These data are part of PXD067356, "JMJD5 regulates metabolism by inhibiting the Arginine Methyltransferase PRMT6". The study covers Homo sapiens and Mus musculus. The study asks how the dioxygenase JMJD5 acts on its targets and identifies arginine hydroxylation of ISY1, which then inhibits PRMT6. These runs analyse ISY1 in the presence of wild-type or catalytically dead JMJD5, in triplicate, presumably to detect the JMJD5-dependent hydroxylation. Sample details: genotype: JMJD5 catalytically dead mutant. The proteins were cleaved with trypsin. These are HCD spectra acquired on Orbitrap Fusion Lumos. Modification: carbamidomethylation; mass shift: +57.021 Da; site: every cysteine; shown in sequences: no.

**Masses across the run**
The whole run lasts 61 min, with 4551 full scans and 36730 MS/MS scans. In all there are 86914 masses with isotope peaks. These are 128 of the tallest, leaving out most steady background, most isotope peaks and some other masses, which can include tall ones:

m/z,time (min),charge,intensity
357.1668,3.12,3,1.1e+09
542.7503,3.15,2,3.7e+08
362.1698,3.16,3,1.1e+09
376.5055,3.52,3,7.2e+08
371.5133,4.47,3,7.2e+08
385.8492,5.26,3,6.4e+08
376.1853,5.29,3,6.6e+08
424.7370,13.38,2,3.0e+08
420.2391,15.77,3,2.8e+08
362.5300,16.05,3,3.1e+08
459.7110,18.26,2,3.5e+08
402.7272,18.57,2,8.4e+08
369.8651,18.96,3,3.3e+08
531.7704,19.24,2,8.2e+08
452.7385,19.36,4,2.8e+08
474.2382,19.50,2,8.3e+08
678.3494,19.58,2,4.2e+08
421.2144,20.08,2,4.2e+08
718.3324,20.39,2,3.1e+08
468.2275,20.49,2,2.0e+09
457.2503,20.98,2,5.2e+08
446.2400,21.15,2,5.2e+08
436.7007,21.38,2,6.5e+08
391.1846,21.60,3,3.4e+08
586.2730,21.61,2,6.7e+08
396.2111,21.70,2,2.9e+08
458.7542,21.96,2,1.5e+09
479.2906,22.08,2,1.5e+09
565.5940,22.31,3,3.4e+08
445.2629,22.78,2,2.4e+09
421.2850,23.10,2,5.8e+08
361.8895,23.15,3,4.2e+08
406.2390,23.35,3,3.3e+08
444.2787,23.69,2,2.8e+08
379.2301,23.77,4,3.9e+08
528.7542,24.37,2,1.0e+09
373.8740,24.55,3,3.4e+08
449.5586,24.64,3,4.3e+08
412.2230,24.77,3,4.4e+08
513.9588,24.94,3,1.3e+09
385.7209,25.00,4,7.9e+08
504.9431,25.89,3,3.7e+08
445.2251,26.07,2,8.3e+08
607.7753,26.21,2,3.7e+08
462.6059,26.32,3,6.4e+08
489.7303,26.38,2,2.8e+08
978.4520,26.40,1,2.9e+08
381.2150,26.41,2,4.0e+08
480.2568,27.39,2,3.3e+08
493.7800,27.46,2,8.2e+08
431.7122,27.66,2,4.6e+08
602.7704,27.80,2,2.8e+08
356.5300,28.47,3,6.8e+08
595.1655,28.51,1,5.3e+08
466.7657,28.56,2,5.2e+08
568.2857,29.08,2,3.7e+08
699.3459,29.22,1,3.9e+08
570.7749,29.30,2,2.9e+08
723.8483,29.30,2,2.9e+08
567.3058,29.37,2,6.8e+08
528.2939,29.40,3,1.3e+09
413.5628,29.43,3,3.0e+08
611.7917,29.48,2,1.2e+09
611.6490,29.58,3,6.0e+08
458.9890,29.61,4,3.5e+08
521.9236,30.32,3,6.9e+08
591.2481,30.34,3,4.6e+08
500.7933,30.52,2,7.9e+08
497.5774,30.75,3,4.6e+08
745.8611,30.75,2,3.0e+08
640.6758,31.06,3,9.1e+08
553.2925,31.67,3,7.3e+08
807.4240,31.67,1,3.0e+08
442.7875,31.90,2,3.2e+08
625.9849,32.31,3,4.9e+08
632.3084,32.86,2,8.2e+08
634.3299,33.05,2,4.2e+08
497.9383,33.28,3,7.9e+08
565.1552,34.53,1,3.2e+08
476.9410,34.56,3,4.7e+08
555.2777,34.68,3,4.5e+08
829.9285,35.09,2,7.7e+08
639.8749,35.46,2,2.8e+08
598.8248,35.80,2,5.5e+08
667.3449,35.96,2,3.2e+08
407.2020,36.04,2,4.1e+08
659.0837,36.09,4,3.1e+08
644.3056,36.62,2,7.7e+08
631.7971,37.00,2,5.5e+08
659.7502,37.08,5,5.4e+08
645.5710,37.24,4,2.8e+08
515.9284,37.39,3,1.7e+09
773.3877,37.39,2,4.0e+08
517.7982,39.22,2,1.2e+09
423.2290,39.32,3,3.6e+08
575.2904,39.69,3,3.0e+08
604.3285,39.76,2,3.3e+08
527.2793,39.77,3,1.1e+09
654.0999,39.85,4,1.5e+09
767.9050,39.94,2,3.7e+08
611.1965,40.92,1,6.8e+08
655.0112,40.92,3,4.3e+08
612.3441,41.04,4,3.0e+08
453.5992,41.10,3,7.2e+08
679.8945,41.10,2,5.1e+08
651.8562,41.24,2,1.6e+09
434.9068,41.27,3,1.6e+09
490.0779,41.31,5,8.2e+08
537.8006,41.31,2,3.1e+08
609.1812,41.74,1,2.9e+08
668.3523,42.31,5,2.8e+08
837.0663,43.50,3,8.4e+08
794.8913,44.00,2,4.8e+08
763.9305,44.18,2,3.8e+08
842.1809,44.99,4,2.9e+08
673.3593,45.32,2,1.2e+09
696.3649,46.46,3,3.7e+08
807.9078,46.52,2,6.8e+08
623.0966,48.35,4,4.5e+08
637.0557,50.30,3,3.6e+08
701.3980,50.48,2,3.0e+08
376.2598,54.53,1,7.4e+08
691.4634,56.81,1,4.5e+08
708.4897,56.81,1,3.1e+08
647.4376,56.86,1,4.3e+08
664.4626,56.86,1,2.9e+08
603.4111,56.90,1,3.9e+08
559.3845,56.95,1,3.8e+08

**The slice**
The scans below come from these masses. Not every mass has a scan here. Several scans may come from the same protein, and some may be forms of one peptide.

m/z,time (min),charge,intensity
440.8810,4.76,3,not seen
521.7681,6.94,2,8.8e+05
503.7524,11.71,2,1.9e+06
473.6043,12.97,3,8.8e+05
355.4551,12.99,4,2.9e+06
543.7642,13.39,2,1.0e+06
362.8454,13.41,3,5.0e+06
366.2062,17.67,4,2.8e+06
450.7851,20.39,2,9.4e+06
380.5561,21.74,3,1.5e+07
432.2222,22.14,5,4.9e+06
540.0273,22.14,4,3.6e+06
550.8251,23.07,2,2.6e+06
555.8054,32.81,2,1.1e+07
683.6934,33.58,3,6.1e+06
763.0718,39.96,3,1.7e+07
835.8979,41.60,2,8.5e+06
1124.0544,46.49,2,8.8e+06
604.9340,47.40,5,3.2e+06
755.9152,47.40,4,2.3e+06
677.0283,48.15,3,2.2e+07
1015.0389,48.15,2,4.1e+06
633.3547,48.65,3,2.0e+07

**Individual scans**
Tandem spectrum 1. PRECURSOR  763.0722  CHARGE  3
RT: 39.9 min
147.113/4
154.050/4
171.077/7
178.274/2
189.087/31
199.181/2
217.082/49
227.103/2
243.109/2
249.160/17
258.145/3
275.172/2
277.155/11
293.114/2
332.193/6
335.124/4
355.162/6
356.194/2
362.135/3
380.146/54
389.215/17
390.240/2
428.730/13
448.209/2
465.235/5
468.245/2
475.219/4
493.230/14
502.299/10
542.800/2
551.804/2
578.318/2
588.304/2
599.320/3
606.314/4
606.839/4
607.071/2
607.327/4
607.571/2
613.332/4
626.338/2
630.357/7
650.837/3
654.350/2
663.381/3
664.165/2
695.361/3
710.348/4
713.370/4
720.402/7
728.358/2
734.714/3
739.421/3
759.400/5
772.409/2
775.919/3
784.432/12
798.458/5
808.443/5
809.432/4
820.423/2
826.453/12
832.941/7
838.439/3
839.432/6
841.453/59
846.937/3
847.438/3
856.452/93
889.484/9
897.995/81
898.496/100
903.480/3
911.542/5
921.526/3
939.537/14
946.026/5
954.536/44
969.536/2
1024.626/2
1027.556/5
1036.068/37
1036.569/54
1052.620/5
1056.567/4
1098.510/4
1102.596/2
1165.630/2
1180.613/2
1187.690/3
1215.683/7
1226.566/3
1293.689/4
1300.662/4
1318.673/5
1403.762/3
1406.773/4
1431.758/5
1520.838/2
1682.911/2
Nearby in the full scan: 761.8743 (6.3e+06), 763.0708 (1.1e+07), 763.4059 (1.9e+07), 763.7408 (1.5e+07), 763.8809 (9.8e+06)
Peak identities: 147.113 is y1+ +K; 275.172 is y2+ +Q; 332.193 is y3+ +G; 389.215 is y4+ +G; 502.299 is y5+ +L; 630.357 is y6+ +Q; 759.400 is y7+ +E; 856.452 is y8+ +P; 428.730 is y8++; 969.536 is y9+ +I; 1056.567 is y10+ +S; 606.839 is y11++ +R; 663.381 is y12++ +L; 720.402 is y13++ +N; 784.432 is y14++ +Q; 841.453 is y15++ +N; 897.995 is y16++ +L; 954.536 is y17++ +L; 1036.068 is y18++ +Y; 217.082 is b2+ +SE; 380.146 is b3+ +Y; 493.230 is b4+ +L; 606.314 is b5+ +L; 1318.673 is b11+; 1431.758 is b12+ +I; 258.145 is y2-NH3+; 613.332 is y6-NH3+; 838.439 is y8-H2O+; 839.432 is y8-NH3+; 775.919 is y14-NH3++; 832.941 is y15-NH3++; 889.484 is y16-NH3++; 946.026 is y17-NH3++; 1027.556 is y18-NH3++; 362.135 is b3-H2O+; 475.219 is b4-H2O+; 588.304 is b5-H2O+; 1300.662 is b11-H2O+; 650.837 is b11-H2O++; 820.423 is b14-H2O++; 189.087 is a2+; 465.235 is a4+; 578.318 is a5+; 1403.762 is a12+; 227.103 is internal PE; 243.109 is internal NQ; 249.160 is internal YL-CO; 277.155 is internal YL; 293.114 is internal EY; 355.162 is internal PEQ; 356.194 is internal LNQ; 390.240 is internal YLL; 468.245 is internal IPEQ; 898.496 is y16++ 13C; 1036.569 is y18++ 13C
Call: SEYLLNQNLRSIPEQLGGQK
Confidence: 99%

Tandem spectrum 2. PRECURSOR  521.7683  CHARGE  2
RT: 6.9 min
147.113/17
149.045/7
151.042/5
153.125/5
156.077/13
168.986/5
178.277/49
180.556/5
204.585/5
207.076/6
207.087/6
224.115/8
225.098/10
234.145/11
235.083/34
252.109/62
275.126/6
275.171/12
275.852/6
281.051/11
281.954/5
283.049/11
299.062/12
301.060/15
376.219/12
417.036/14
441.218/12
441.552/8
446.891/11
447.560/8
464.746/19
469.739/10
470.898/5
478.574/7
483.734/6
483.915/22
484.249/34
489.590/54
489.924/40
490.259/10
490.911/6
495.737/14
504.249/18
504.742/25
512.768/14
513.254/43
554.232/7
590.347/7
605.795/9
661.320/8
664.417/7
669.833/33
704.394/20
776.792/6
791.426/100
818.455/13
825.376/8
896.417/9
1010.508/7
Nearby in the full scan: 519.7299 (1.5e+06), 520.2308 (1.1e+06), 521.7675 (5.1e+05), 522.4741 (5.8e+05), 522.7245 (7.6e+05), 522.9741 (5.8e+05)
Peak identities: 147.113 is y1+ +K; 275.171 is y3+ +GA; 376.219 is y4+ +T; 590.347 is y6+ +TI; 704.394 is y7+ +N; 791.426 is y8+ +S; 464.746 is y9++ +H; 252.109 is b2+ +NH; 554.232 is b5+ +SNT; 896.417 is b9+; 235.083 is b2-NH3+; 224.115 is a2+; 513.254 is precursor-NH3++
Call: NHSNTITGAK
Confidence: 99%

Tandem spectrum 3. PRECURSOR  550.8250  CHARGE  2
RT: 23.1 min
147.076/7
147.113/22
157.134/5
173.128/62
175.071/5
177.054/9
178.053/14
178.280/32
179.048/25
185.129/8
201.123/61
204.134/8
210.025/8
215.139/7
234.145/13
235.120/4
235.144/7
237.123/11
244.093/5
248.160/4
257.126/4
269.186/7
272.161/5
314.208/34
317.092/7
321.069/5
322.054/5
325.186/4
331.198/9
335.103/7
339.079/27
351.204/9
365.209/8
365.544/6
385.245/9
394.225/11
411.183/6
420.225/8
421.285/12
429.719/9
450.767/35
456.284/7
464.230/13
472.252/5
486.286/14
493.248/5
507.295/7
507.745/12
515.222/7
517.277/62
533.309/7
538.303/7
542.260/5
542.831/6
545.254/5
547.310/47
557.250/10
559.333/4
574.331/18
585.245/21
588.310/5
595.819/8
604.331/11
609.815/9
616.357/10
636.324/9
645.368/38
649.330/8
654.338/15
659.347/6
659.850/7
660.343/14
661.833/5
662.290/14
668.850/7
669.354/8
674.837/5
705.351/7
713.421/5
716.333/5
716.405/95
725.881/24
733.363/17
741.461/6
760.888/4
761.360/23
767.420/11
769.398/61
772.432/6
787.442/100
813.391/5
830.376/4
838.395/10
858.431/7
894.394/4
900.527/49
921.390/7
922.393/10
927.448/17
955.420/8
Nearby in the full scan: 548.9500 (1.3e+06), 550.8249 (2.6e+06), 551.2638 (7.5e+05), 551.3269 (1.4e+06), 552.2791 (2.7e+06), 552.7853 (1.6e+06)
Peak identities: 147.113 is y1+ +K; 234.145 is y2+ +S; 331.198 is y3+ +P; 574.331 is y5+ +SR; 645.368 is y6+ +A; 716.405 is y7+ +A; 787.442 is y8+ +A; 394.225 is y8++; 900.527 is y9+ +L; 450.767 is y9++; 201.123 is b2+ +SL; 314.208 is b3+ +L; 385.245 is b4+ +A; 456.284 is b5+ +A; 173.128 is a2+
Call: SLLAAASRPSK
Confidence: 99%

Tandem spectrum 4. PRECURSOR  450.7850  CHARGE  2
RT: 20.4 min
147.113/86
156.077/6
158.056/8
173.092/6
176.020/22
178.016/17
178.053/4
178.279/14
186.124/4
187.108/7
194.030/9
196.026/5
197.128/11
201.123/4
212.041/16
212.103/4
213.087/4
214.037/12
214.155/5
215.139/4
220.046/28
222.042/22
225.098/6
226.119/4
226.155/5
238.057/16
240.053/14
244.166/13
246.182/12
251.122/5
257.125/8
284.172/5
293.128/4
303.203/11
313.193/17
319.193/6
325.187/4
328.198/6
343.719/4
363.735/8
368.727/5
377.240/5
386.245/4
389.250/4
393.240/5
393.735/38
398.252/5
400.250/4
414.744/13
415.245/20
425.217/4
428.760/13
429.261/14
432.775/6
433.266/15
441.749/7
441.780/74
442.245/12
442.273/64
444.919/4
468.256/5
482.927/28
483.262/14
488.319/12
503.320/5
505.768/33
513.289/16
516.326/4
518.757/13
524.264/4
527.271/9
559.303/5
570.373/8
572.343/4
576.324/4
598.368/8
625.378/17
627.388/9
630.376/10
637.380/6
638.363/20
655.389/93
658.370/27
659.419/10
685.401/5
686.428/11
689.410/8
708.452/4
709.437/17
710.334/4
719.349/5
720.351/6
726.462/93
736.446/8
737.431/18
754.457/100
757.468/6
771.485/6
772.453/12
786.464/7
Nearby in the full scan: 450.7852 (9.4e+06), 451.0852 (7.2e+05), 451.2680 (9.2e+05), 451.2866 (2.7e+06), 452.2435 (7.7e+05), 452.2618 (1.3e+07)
Peak identities: 147.113 is y1+ +K; 246.182 is y2+ +V; 303.203 is y3+ +G; 503.320 is y5+ +SL; 659.419 is y6+ +R; 398.252 is b3+ +QLR; 598.368 is b5+ +SL; 655.389 is b6+ +G; 328.198 is b6++; 754.457 is b7+ +V; 468.256 is b4-NH3+; 637.380 is b6-H2O+; 638.363 is b6-NH3+; 319.193 is b6-H2O++; 736.446 is b7-H2O+; 737.431 is b7-NH3+; 368.727 is b7-H2O++; 214.155 is a2+; 570.373 is a5+; 726.462 is a7+; 441.780 is precursor-H2O++; 442.273 is precursor-NH3++
Call: QLRSLGVK
Confidence: 95%

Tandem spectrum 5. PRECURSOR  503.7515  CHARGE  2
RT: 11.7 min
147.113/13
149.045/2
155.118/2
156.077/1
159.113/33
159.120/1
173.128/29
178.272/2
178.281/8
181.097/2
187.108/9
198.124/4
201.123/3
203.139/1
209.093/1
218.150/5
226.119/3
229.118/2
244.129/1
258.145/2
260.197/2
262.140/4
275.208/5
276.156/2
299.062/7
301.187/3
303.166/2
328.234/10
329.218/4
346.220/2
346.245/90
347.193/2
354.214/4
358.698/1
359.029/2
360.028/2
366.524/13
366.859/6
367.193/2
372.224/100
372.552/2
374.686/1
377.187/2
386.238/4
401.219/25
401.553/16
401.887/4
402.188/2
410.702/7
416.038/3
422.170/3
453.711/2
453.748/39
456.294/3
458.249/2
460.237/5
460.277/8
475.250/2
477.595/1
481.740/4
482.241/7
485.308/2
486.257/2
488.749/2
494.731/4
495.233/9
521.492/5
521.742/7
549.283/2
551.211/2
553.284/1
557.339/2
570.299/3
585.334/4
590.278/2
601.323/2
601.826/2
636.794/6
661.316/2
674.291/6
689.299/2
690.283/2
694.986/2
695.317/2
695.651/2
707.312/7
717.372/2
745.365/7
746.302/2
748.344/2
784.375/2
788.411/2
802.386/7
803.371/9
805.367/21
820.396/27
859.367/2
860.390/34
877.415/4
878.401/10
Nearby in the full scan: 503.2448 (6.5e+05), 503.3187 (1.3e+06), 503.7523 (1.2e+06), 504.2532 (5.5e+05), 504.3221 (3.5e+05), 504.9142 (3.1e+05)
Peak identities: 147.113 is y1+ +K; 262.140 is y2+ +D; 422.170 is y3+ +C; 551.211 is y4+ +E; 707.312 is y5+ +R; 820.396 is y6+ +L; 410.702 is y6++; 460.237 is y7++ +V; 187.108 is b2+ +SV; 456.294 is b4+ +LR; 585.334 is b5+ +E; 745.365 is b6+ +C; 860.390 is b7+ +D; 244.129 is y2-H2O+; 689.299 is y5-H2O+; 690.283 is y5-NH3+; 802.386 is y6-H2O+; 803.371 is y6-NH3+; 402.188 is y6-NH3++; 159.113 is a2+; 557.339 is a5+; 717.372 is a6+
Call: SVLRECDK
Confidence: 99%

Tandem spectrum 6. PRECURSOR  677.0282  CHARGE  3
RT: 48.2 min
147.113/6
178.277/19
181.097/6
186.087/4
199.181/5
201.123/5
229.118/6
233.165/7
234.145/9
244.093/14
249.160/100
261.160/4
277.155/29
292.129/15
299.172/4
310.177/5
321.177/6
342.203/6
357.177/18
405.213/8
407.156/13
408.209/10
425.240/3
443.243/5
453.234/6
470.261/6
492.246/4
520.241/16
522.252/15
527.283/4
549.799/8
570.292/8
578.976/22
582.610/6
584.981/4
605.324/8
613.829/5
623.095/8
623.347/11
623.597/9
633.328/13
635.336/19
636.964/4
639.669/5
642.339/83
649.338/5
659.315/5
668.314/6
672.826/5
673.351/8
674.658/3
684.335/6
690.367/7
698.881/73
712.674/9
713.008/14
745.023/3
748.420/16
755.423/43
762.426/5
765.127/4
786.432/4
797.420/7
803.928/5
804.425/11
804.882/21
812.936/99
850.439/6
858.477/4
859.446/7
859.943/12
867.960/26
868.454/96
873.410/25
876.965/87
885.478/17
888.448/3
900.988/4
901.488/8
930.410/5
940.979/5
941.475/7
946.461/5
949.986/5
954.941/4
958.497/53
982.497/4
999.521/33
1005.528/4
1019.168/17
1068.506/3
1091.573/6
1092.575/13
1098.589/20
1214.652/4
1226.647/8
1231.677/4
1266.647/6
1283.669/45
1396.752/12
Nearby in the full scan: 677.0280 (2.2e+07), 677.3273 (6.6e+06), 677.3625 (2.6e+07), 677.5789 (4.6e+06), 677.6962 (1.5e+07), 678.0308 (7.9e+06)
Peak identities: 147.113 is y1+ +K; 234.145 is y2+ +S; 321.177 is y3+ +S; 408.209 is y4+ +S; 522.252 is y5+ +N; 635.336 is y6+ +L; 748.420 is y7+ +L; 885.478 is y8+ +H; 443.243 is y8++; 999.521 is y9+ +N; 1098.589 is y10+ +V; 549.799 is y10++; 1226.647 is y11+ +Q; 613.829 is y11++; 1283.669 is y12+ +G; 642.339 is y12++; 1396.752 is y13+ +L; 698.881 is y13++; 755.423 is y14++ +L; 812.936 is y15++ +D; 876.965 is y16++ +Q; 584.981 is y16+++; 958.497 is y17++ +Y; 277.155 is b2+ +IY; 405.213 is b3+ +Q; 520.241 is b4+ +D; 633.328 is b5+ +L; 868.454 is y8-NH3+; 982.497 is y9-NH3+; 1266.647 is y12-NH3+; 690.367 is y13-NH3++; 803.928 is y15-H2O++; 804.425 is y15-NH3++; 867.960 is y16-H2O++; 949.986 is y17-NH3++; 249.160 is a2+; 492.246 is a4+; 186.087 is internal GQ; 201.123 is internal DL-CO; 229.118 is internal DL; 244.093 is internal QD; 292.129 is internal YQ; 299.172 is internal LGQ; 342.203 is internal DLL; 357.177 is internal QDL; 407.156 is internal YQD; 470.261 is internal QDLL
Call: IYQDLLGQVNHLLNSSSK
Confidence: 99%

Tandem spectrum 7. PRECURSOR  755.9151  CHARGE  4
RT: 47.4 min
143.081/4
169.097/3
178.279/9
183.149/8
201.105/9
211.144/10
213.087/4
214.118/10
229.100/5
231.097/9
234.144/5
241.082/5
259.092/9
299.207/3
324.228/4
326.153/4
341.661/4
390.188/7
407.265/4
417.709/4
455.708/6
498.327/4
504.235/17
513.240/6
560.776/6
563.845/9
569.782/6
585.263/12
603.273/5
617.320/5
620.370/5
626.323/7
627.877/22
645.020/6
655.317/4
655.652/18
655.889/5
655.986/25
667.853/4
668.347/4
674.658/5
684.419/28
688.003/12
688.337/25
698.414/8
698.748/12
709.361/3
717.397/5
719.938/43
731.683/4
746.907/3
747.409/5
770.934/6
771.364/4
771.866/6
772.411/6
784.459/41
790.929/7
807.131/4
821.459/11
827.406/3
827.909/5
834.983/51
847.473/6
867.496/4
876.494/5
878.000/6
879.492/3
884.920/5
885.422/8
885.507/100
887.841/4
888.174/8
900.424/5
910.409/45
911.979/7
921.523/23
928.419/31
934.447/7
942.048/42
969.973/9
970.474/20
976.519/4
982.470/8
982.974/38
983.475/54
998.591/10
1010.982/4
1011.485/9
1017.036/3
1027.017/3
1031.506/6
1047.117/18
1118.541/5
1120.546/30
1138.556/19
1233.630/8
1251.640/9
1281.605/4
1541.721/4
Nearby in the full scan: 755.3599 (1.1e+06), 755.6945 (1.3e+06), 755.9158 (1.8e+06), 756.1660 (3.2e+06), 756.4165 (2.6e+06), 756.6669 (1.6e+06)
Peak identities: 498.327 is y8++; 563.845 is y9++ +M; 627.877 is y10++ +Q; 684.419 is y11++ +L; 719.938 is y12++ +A; 784.459 is y13++ +E; 834.983 is y14++ +T; 885.507 is y15++ +T; 942.048 is y16++ +I; 998.591 is y17++ +L; 1047.117 is y18++ +P; 698.414 is y18+++; 887.841 is y23+++; 921.523 is y24+++ +T; 259.092 is b2+ +EE; 603.273 is b5+ +TSR; 928.419 is b8+ +PPM; 513.240 is b9++ +P; 1138.556 is b10+ +L; 569.782 is b10++; 1251.640 is b11+ +I; 626.323 is b11++; 827.406 is b15++; 876.494 is y15-H2O++; 241.082 is b2-H2O+; 585.263 is b5-H2O+; 341.661 is b6-H2O++; 390.188 is b7-H2O++; 910.409 is b8-H2O+; 455.708 is b8-H2O++; 504.235 is b9-H2O++; 1120.546 is b10-H2O+; 560.776 is b10-H2O++; 1233.630 is b11-H2O+; 617.320 is b11-H2O++; 231.097 is a2+; 900.424 is a8+; 183.149 is internal PL-CO; 201.105 is internal PM-CO; 211.144 is internal PL; 229.100 is internal PM; 324.228 is internal PLI; 326.153 is internal PPM; 698.748 is y18+++ 13C; 827.909 is b15++ 13C; 888.174 is y23+++ 13C
Call: EETSRPPMPLITTEALQMVQLRPVRK
Confidence: 99%

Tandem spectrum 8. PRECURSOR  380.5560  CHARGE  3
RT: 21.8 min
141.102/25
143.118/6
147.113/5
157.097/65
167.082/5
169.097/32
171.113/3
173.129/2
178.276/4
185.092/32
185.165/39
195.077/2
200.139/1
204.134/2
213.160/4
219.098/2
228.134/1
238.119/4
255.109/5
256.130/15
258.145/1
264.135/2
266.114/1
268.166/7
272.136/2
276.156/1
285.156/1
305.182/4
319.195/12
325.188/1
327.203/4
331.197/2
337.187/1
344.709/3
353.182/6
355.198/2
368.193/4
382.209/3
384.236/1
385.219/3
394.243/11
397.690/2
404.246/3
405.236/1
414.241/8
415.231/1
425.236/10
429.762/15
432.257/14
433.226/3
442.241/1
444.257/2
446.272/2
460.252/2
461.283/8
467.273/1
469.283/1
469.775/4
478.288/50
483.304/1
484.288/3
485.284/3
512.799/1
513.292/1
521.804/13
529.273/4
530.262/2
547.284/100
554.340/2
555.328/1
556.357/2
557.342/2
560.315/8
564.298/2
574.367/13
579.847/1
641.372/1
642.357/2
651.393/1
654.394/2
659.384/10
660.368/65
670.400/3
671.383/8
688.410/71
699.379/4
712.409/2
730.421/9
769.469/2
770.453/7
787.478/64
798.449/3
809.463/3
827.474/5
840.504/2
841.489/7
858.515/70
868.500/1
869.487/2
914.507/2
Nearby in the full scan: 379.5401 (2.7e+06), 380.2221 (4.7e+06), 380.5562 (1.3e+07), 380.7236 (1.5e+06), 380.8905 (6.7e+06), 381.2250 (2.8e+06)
Peak identities: 147.113 is y1+ +K; 204.134 is y2+ +G; 305.182 is y3+ +T; 461.283 is y4+ +R; 574.367 is y5+ +L; 688.410 is y6+ +N; 344.709 is y6++; 787.478 is y7+ +V; 394.243 is y7++; 858.515 is y8+ +A; 429.762 is y8++; 478.288 is y9++ +P; 319.195 is y9+++; 521.804 is y10++ +S; 185.092 is b2+ +PS; 353.182 is b4+ +PA; 444.257 is y4-NH3+; 556.357 is y5-H2O+; 557.342 is y5-NH3+; 670.400 is y6-H2O+; 671.383 is y6-NH3+; 769.469 is y7-H2O+; 770.453 is y7-NH3+; 840.504 is y8-H2O+; 841.489 is y8-NH3+; 469.283 is y9-H2O++; 469.775 is y9-NH3++; 512.799 is y10-H2O++; 513.292 is y10-NH3++; 167.082 is b2-H2O+; 264.135 is b3-H2O+; 460.252 is b9-NH3++; 157.097 is a2+; 325.188 is a4+; 141.102 is internal PA-CO; 143.118 is internal AV-CO; 169.097 is internal PA; 171.113 is internal AV; 200.139 is internal NL-CO; 228.134 is internal NL; 238.119 is internal SPA-H2O; 256.130 is internal SPA; 268.166 is internal PAV; 285.156 is internal AVN; 327.203 is internal VNL; 355.198 is internal SPAV; 382.209 is internal PAVN; 384.236 is internal NLR; 483.304 is internal VNLR; 485.284 is internal NLRT; 651.393 is internal PAVNLR
Call: PSPAVNLRTGK
Confidence: 99%

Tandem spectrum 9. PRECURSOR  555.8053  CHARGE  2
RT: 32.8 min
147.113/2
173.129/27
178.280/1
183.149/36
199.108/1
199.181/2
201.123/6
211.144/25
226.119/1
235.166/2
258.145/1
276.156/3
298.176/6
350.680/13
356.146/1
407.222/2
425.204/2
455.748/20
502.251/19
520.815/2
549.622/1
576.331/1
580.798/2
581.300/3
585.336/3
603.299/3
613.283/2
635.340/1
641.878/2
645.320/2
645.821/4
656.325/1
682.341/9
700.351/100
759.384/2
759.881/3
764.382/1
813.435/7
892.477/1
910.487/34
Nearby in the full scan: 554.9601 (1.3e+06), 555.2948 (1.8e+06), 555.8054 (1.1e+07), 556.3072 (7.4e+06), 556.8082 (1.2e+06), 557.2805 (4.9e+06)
Peak identities: 147.113 is y1+ +K; 276.156 is y2+ +E; 502.251 is y4+ +PE; 603.299 is y5+ +T; 700.351 is y6+ +P; 350.680 is y6++; 813.435 is y7+ +L; 407.222 is y7++; 910.487 is y8+ +P; 455.748 is y8++; 201.123 is b2+ +SL; 298.176 is b3+ +P; 258.145 is y2-H2O+; 682.341 is y6-H2O+; 892.477 is y8-H2O+; 173.129 is a2+; 183.149 is internal LP-CO; 199.108 is internal PT; 211.144 is internal LP; 356.146 is internal PEE; 425.204 is internal PTPE; 635.340 is internal PLPTPE
Call: SLPLPTPEEK
Confidence: 99%

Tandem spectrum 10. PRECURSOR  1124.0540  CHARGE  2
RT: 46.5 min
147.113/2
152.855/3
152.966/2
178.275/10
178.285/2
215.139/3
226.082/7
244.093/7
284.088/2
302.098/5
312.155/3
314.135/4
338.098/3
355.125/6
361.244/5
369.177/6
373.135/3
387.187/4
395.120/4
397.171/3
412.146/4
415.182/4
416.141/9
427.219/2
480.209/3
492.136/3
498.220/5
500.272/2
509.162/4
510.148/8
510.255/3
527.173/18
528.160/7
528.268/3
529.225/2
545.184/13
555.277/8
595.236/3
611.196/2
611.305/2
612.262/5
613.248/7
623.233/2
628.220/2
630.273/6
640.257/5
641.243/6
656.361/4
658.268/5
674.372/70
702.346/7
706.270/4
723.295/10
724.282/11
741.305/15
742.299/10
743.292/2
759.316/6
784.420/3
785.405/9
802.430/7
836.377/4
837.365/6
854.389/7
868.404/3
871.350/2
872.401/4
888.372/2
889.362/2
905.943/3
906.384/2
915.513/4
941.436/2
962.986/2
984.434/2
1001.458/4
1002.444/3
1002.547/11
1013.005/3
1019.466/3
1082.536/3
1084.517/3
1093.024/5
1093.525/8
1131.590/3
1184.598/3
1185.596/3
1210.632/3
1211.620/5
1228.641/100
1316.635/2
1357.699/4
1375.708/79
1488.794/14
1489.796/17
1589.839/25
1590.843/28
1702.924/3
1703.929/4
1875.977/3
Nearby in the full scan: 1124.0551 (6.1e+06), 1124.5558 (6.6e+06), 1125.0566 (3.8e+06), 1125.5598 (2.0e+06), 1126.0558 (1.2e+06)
Peak identities: 147.113 is y1+ +K; 361.244 is y3+ +TL; 674.372 is y6+ +PSE; 802.430 is y7+ +Q; 915.513 is y8+ +L; 1002.547 is y9+ +S; 1131.590 is y10+ +E; 1228.641 is y11+ +P; 1375.708 is y12+ +F; 1488.794 is y13+ +I; 1589.839 is y14+ +T; 1702.924 is y15+ +I; 244.093 is b2+ +EN; 373.135 is b3+ +E; 545.184 is b5+ +GD; 658.268 is b6+ +I; 759.316 is b7+ +T; 872.401 is b8+ +I; 1019.466 is b9+ +F; 656.361 is y6-H2O+; 784.420 is y7-H2O+; 785.405 is y7-NH3+; 1210.632 is y11-H2O+; 1211.620 is y11-NH3+; 1357.699 is y12-H2O+; 226.082 is b2-H2O+; 355.125 is b3-H2O+; 412.146 is b4-H2O+; 527.173 is b5-H2O+; 528.160 is b5-NH3+; 640.257 is b6-H2O+; 641.243 is b6-NH3+; 741.305 is b7-H2O+; 854.389 is b8-H2O+; 1001.458 is b9-H2O+; 1002.444 is b9-NH3+; 630.273 is a6+; 215.139 is internal IT; 284.088 is internal EGD-H2O; 302.098 is internal EGD; 314.135 is internal PES; 387.187 is internal GDIT; 415.182 is internal EGDI; 416.141 is internal NEGD; 427.219 is internal PESL; 528.268 is internal PSETL; 555.277 is internal PESLQ; 1489.796 is y13+ 13C; 1590.843 is y14+ 13C; 1703.929 is y15+ 13C
Call: ENEGDITIFPESLQPSETLK
Confidence: 99%

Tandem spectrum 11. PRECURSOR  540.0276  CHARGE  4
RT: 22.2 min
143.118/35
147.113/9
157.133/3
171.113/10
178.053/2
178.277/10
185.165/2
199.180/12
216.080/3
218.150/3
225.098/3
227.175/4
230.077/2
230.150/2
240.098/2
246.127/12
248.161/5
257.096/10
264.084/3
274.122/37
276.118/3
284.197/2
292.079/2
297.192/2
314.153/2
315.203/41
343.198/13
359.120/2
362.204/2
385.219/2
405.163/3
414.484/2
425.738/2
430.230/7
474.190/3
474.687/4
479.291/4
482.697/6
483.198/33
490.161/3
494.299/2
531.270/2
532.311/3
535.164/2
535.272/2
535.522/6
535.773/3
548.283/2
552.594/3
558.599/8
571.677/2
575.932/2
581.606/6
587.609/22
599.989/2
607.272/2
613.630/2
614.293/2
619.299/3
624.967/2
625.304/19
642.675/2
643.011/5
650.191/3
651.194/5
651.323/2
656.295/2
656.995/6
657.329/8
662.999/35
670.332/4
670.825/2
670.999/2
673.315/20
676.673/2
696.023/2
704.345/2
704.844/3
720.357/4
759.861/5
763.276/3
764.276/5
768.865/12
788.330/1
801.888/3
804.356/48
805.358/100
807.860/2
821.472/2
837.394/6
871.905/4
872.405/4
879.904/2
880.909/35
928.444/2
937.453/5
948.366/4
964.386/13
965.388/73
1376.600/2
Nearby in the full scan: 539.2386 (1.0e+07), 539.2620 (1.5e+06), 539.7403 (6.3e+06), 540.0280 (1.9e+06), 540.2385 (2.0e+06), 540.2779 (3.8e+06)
Peak identities: 147.113 is y1+ +K; 248.161 is y2+ +T; 385.219 is y3+ +H; 548.283 is y4+ +Y; 704.345 is y11++; 768.865 is y12++ +E; 837.394 is y13++ +H; 558.599 is y13+++; 880.909 is y14++ +S; 587.609 is y14+++; 937.453 is y15++ +I; 625.304 is y15+++; 662.999 is y16+++ +I; 696.023 is y17+++ +V; 171.113 is b2+ +AV; 284.197 is b3+ +I; 670.999 is b17+++; 230.150 is y2-H2O+; 759.861 is y12-H2O++; 871.905 is y14-H2O++; 872.405 is y14-NH3++; 928.444 is y15-H2O++; 143.118 is a2+; 535.522 is precursor-H2O++++; 535.773 is precursor-NH3++++; 704.844 is y11++ 13C
Call: AVIISHECTRTQNVYHTK
Confidence: 99%
Probable second peptide in the scan: ICMNEDPAK (2+, m/z 539.24): 218.150 is y2+; 274.122 is b2+; 315.203 is y3+; 405.163 is b3+; 430.230 is y4+; 673.315 is y6+; 763.276 is b6+; 804.356 is y7+; 964.386 is y8+

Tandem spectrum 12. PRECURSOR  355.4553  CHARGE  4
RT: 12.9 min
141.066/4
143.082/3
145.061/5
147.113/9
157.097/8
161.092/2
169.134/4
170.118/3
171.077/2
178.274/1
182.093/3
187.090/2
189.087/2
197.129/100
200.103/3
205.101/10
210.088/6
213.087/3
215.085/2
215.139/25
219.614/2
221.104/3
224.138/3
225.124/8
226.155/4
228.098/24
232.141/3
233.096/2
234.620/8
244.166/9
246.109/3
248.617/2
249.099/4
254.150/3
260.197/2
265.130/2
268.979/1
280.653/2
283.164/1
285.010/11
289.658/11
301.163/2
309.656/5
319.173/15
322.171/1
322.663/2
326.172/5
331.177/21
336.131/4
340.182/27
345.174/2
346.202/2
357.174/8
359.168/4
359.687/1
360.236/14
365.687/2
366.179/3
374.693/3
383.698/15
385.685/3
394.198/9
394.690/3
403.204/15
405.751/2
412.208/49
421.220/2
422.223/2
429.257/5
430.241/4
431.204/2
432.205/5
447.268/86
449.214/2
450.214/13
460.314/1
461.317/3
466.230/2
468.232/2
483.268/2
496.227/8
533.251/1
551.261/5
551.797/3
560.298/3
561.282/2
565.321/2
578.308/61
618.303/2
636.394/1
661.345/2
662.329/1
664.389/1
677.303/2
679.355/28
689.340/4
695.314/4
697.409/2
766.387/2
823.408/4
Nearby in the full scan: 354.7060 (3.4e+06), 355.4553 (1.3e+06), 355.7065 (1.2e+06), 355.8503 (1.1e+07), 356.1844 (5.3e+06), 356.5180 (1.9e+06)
Peak identities: 147.113 is y1+ +K; 697.409 is y6+; 405.751 is y7++ +I; 359.168 is b3+ +SRD; 496.227 is b4+ +H; 248.617 is b4++; 483.268 is b8++; 551.797 is b9++ +H; 578.308 is b10-H2O++; 331.177 is a3+; 468.232 is a4+
Call: SRDHLISRHAVK
Confidence: 90%
Probable second peptide in the scan: EIGSTMSGRK (3+, m/z 355.85): 360.236 is y3+; 447.268 is y4+; 679.355 is y6+; 766.387 is y7+; 823.408 is y8+

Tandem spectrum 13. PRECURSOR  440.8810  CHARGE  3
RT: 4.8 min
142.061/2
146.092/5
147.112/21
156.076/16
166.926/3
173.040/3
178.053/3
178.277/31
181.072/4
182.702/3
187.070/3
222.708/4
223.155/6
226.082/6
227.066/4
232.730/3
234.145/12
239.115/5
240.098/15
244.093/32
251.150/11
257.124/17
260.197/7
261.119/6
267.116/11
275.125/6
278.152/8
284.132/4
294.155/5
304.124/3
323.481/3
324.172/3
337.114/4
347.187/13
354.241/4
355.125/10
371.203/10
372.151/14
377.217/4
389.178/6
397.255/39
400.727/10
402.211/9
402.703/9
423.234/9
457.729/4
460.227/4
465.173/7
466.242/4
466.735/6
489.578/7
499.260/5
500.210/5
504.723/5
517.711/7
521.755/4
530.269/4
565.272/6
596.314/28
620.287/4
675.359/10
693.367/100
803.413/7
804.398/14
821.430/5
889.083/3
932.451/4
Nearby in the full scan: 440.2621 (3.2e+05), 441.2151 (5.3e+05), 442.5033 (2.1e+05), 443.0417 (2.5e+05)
Peak identities: 147.112 is y1+ +K; 234.145 is y2+ +S; 371.203 is y3+ +H; 499.260 is y4+ +Q; 596.314 is y5+ +P; 693.367 is y6+ +P; 347.187 is y6++; 821.430 is y7+ +Q; 244.093 is b3+ +GAD; 372.151 is b4+ +Q; 500.210 is b5+ +Q; 675.359 is y6-H2O+; 803.413 is y7-H2O+; 804.398 is y7-NH3+; 402.211 is y7-H2O++; 402.703 is y7-NH3++; 932.451 is y8-NH3+; 466.242 is y8-H2O++; 466.735 is y8-NH3++; 530.269 is y9-H2O++; 226.082 is b3-H2O+; 355.125 is b4-NH3+; 187.070 is internal AD; 257.124 is internal QQ; 460.227 is internal PPQH
Call: GADQQQPPQHSK
Confidence: 99%

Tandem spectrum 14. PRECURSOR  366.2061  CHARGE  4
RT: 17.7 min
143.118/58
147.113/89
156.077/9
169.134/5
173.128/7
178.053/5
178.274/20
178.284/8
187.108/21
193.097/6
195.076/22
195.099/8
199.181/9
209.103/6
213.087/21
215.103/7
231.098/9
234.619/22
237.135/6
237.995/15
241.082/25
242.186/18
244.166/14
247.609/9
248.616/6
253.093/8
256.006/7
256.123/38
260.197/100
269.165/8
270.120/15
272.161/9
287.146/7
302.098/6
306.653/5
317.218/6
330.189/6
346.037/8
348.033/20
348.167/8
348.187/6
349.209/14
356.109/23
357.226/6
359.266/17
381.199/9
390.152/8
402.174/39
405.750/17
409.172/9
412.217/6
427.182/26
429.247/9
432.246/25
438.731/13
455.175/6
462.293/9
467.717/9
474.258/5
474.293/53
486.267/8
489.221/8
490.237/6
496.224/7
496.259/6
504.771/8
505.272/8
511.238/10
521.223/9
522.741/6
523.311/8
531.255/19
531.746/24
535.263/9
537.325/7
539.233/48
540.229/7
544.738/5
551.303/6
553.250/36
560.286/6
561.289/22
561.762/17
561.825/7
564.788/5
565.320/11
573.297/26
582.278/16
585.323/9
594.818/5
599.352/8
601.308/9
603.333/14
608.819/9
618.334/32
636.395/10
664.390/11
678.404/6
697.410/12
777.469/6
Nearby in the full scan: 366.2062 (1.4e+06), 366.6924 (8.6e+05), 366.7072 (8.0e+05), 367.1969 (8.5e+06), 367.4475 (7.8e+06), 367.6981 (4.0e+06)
Relative to scan 12, this peptide measures about 43.00 Da heavier. Shared peaks include scan 12's y1+, y6+ and y7++. Moved by the same mass, divided by the ion's charge: scan 12's b3+ to 402.174, b4+ to 539.233, b4++ to 270.120, b8++ to 504.771, b9++ to 573.297.
Peak identities: 147.113 is y1+ +K; 317.218 is y3+ +AV; 697.410 is y6+ +SRH; 349.209 is y6++; 405.750 is y7++ +I; 462.293 is y8++ +L; 287.146 is b2+ +(carb)-SR; 402.174 is b3+ +D; 539.233 is b4+ +H; 270.120 is b4++; 504.771 is b8++; 573.297 is b9++ +H; 608.819 is b10++ +A; 521.223 is b4-H2O+; 496.259 is b8-NH3++; 564.788 is b9-NH3++; 511.238 is a4+; 357.226 is internal ISR; 381.199 is internal SRH; 505.272 is b8++ 13C
Call: (carb)-SRDHLISRHAVK
Confidence: 65%

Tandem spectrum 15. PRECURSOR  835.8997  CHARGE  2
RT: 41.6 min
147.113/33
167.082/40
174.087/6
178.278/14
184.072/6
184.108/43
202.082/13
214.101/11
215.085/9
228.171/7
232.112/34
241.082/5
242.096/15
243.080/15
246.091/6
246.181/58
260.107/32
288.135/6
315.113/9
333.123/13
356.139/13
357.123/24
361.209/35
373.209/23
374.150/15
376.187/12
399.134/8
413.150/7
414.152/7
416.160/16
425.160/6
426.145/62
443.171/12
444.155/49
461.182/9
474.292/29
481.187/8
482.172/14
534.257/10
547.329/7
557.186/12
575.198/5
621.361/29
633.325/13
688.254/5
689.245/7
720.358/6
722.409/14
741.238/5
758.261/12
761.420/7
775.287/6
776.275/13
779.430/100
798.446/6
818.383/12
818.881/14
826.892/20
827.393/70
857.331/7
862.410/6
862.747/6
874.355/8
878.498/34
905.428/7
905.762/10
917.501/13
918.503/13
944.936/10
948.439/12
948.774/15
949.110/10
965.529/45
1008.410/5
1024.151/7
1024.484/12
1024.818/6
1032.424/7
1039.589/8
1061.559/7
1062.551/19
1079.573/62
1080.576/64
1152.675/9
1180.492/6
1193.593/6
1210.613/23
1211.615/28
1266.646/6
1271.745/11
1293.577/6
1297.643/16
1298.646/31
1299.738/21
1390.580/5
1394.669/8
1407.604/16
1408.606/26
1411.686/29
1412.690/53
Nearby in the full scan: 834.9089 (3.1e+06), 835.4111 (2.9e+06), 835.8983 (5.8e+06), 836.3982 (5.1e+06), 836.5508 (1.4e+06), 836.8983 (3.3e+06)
Peak identities: 147.113 is y1+ +K; 246.181 is y2+ +V; 361.209 is y3+ +D; 474.292 is y4+ +L; 621.361 is y5+ +F; 722.409 is y6+ +T; 779.430 is y7+ +G; 878.498 is y8+ +V; 965.529 is y9+ +S; 1079.573 is y10+ +N; 1210.613 is y11+ +M; 1297.643 is y12+ +S; 1411.686 is y13+ +N; 260.107 is b2+ +QM; 374.150 is b3+ +N; 461.182 is b4+ +S; 228.171 is y2-H2O+; 761.420 is y7-H2O+; 1061.559 is y10-H2O+; 1062.551 is y10-NH3+; 1193.593 is y11-NH3+; 1394.669 is y13-NH3+; 242.096 is b2-H2O+; 243.080 is b2-NH3+; 356.139 is b3-H2O+; 357.123 is b3-NH3+; 443.171 is b4-H2O+; 444.155 is b4-NH3+; 575.198 is b5-NH3+; 688.254 is b6-H2O+; 689.245 is b6-NH3+; 775.287 is b7-H2O+; 776.275 is b7-NH3+; 874.355 is b8-H2O+; 1032.424 is b10-H2O+; 1407.604 is b13-H2O+; 232.112 is a2+; 826.892 is precursor-H2O++; 174.087 is internal NS-CO; 184.072 is internal NS-H2O; 202.082 is internal NS; 246.091 is internal MN; 315.113 is internal MNS-H2O; 333.123 is internal MNS; 376.187 is internal FLD; 1080.576 is y10+ 13C; 1211.615 is y11+ 13C; 1408.606 is b13-H2O+ 13C
Call: QMNSMNSVGTFLDVK
Confidence: 99%

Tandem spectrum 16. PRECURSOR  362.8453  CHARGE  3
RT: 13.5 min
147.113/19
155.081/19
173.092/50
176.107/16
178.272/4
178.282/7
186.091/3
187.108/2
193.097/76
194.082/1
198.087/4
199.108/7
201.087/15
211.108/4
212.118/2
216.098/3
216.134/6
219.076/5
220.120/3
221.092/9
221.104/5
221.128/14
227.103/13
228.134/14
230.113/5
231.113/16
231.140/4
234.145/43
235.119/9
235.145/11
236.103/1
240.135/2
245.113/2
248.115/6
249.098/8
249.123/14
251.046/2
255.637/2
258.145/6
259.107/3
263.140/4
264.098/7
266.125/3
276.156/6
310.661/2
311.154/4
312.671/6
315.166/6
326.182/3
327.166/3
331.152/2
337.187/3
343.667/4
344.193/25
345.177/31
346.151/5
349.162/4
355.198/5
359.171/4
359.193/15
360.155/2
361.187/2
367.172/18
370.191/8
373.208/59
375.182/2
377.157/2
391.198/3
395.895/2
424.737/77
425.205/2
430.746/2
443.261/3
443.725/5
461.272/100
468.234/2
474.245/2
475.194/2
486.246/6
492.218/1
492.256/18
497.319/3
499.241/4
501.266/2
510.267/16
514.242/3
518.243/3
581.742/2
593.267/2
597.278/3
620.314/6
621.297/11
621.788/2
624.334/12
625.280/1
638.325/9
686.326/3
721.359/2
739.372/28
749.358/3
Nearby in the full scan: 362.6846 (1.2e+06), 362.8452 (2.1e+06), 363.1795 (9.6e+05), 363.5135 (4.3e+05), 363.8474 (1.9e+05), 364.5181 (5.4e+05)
Peak identities: 147.113 is y1+ +K; 276.156 is y2+ +E; 373.208 is y3+ +P; 187.108 is y3++; 510.267 is y4+ +H; 255.637 is y4++; 638.325 is y5+ +Q; 739.372 is y6+ +T; 370.191 is y6++; 443.725 is y7++ +F; 201.087 is b2+ +AE; 258.145 is y2-H2O+; 355.198 is y3-H2O+; 492.256 is y4-H2O+; 620.314 is y5-H2O+; 621.297 is y5-NH3+; 310.661 is y5-H2O++; 311.154 is y5-NH3++; 721.359 is y6-H2O+; 361.187 is y6-H2O++; 499.241 is y8-H2O++; 173.092 is a2+; 349.162 is internal TQH-H2O; 367.172 is internal TQH; 492.218 is internal QHPE; 514.242 is internal FTQH
Call: AEFTQHPEK
Confidence: 99%

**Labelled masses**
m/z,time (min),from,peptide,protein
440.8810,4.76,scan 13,GADQQQPPQHSK,RC3H1
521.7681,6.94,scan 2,NHSNTITGAK,TIAM2
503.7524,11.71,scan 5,SVLRECDK,NHSL1
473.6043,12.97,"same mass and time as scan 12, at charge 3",SRDHLISRHAVK,NHSL1
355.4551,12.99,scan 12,SRDHLISRHAVK,NHSL1
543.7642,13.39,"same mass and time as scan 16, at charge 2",AEFTQHPEK,STIL
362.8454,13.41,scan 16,AEFTQHPEK,STIL
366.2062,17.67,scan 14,(carb)-SRDHLISRHAVK (uncertain),"NHSL1, if the peptide is right"
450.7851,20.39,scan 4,QLRSLGVK,STIL
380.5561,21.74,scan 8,PSPAVNLRTGK,STIL
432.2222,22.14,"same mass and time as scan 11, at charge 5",AVIISHECTRTQNVYHTK,STIL
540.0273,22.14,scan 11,AVIISHECTRTQNVYHTK,STIL
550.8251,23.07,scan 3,SLLAAASRPSK,TIAM2
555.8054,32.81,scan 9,SLPLPTPEEK,NHSL1
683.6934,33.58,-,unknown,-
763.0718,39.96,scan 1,SEYLLNQNLRSIPEQLGGQK,STIL
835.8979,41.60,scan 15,QMNSMNSVGTFLDVK,STIL
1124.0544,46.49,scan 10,ENEGDITIFPESLQPSETLK,STIL
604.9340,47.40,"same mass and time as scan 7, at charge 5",EETSRPPMPLITTEALQMVQLRPVRK,NHSL1
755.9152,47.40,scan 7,EETSRPPMPLITTEALQMVQLRPVRK,NHSL1
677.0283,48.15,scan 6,IYQDLLGQVNHLLNSSSK,STIL
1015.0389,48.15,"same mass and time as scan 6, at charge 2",IYQDLLGQVNHLLNSSSK,STIL
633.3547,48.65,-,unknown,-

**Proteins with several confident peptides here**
- Scans 1, 4, 6, 8, 10, 11, 15 and 16: 8 peptides of SCL-interrupting locus protein (STIL, Q15468). These scans cover residues 937-954, 963-980, 1001-1008, 1149-1168 and 1224-1278 of its 1287 residues.
- Scans 2 and 3: 2 peptides of Rho guanine nucleotide exchange factor TIAM2 (TIAM2, Q8IVF5). These scans cover residues 15-24 and 711-721 of its 1701 residues.
- Scans 5, 7, 9 and 12: 4 peptides of NHS-like protein 1 (NHSL1, Q5SYE7). These scans cover residues 115-122, 198-207, 454-465 and 1062-1087 of its 1610 residues. Scan 14 may belong here too.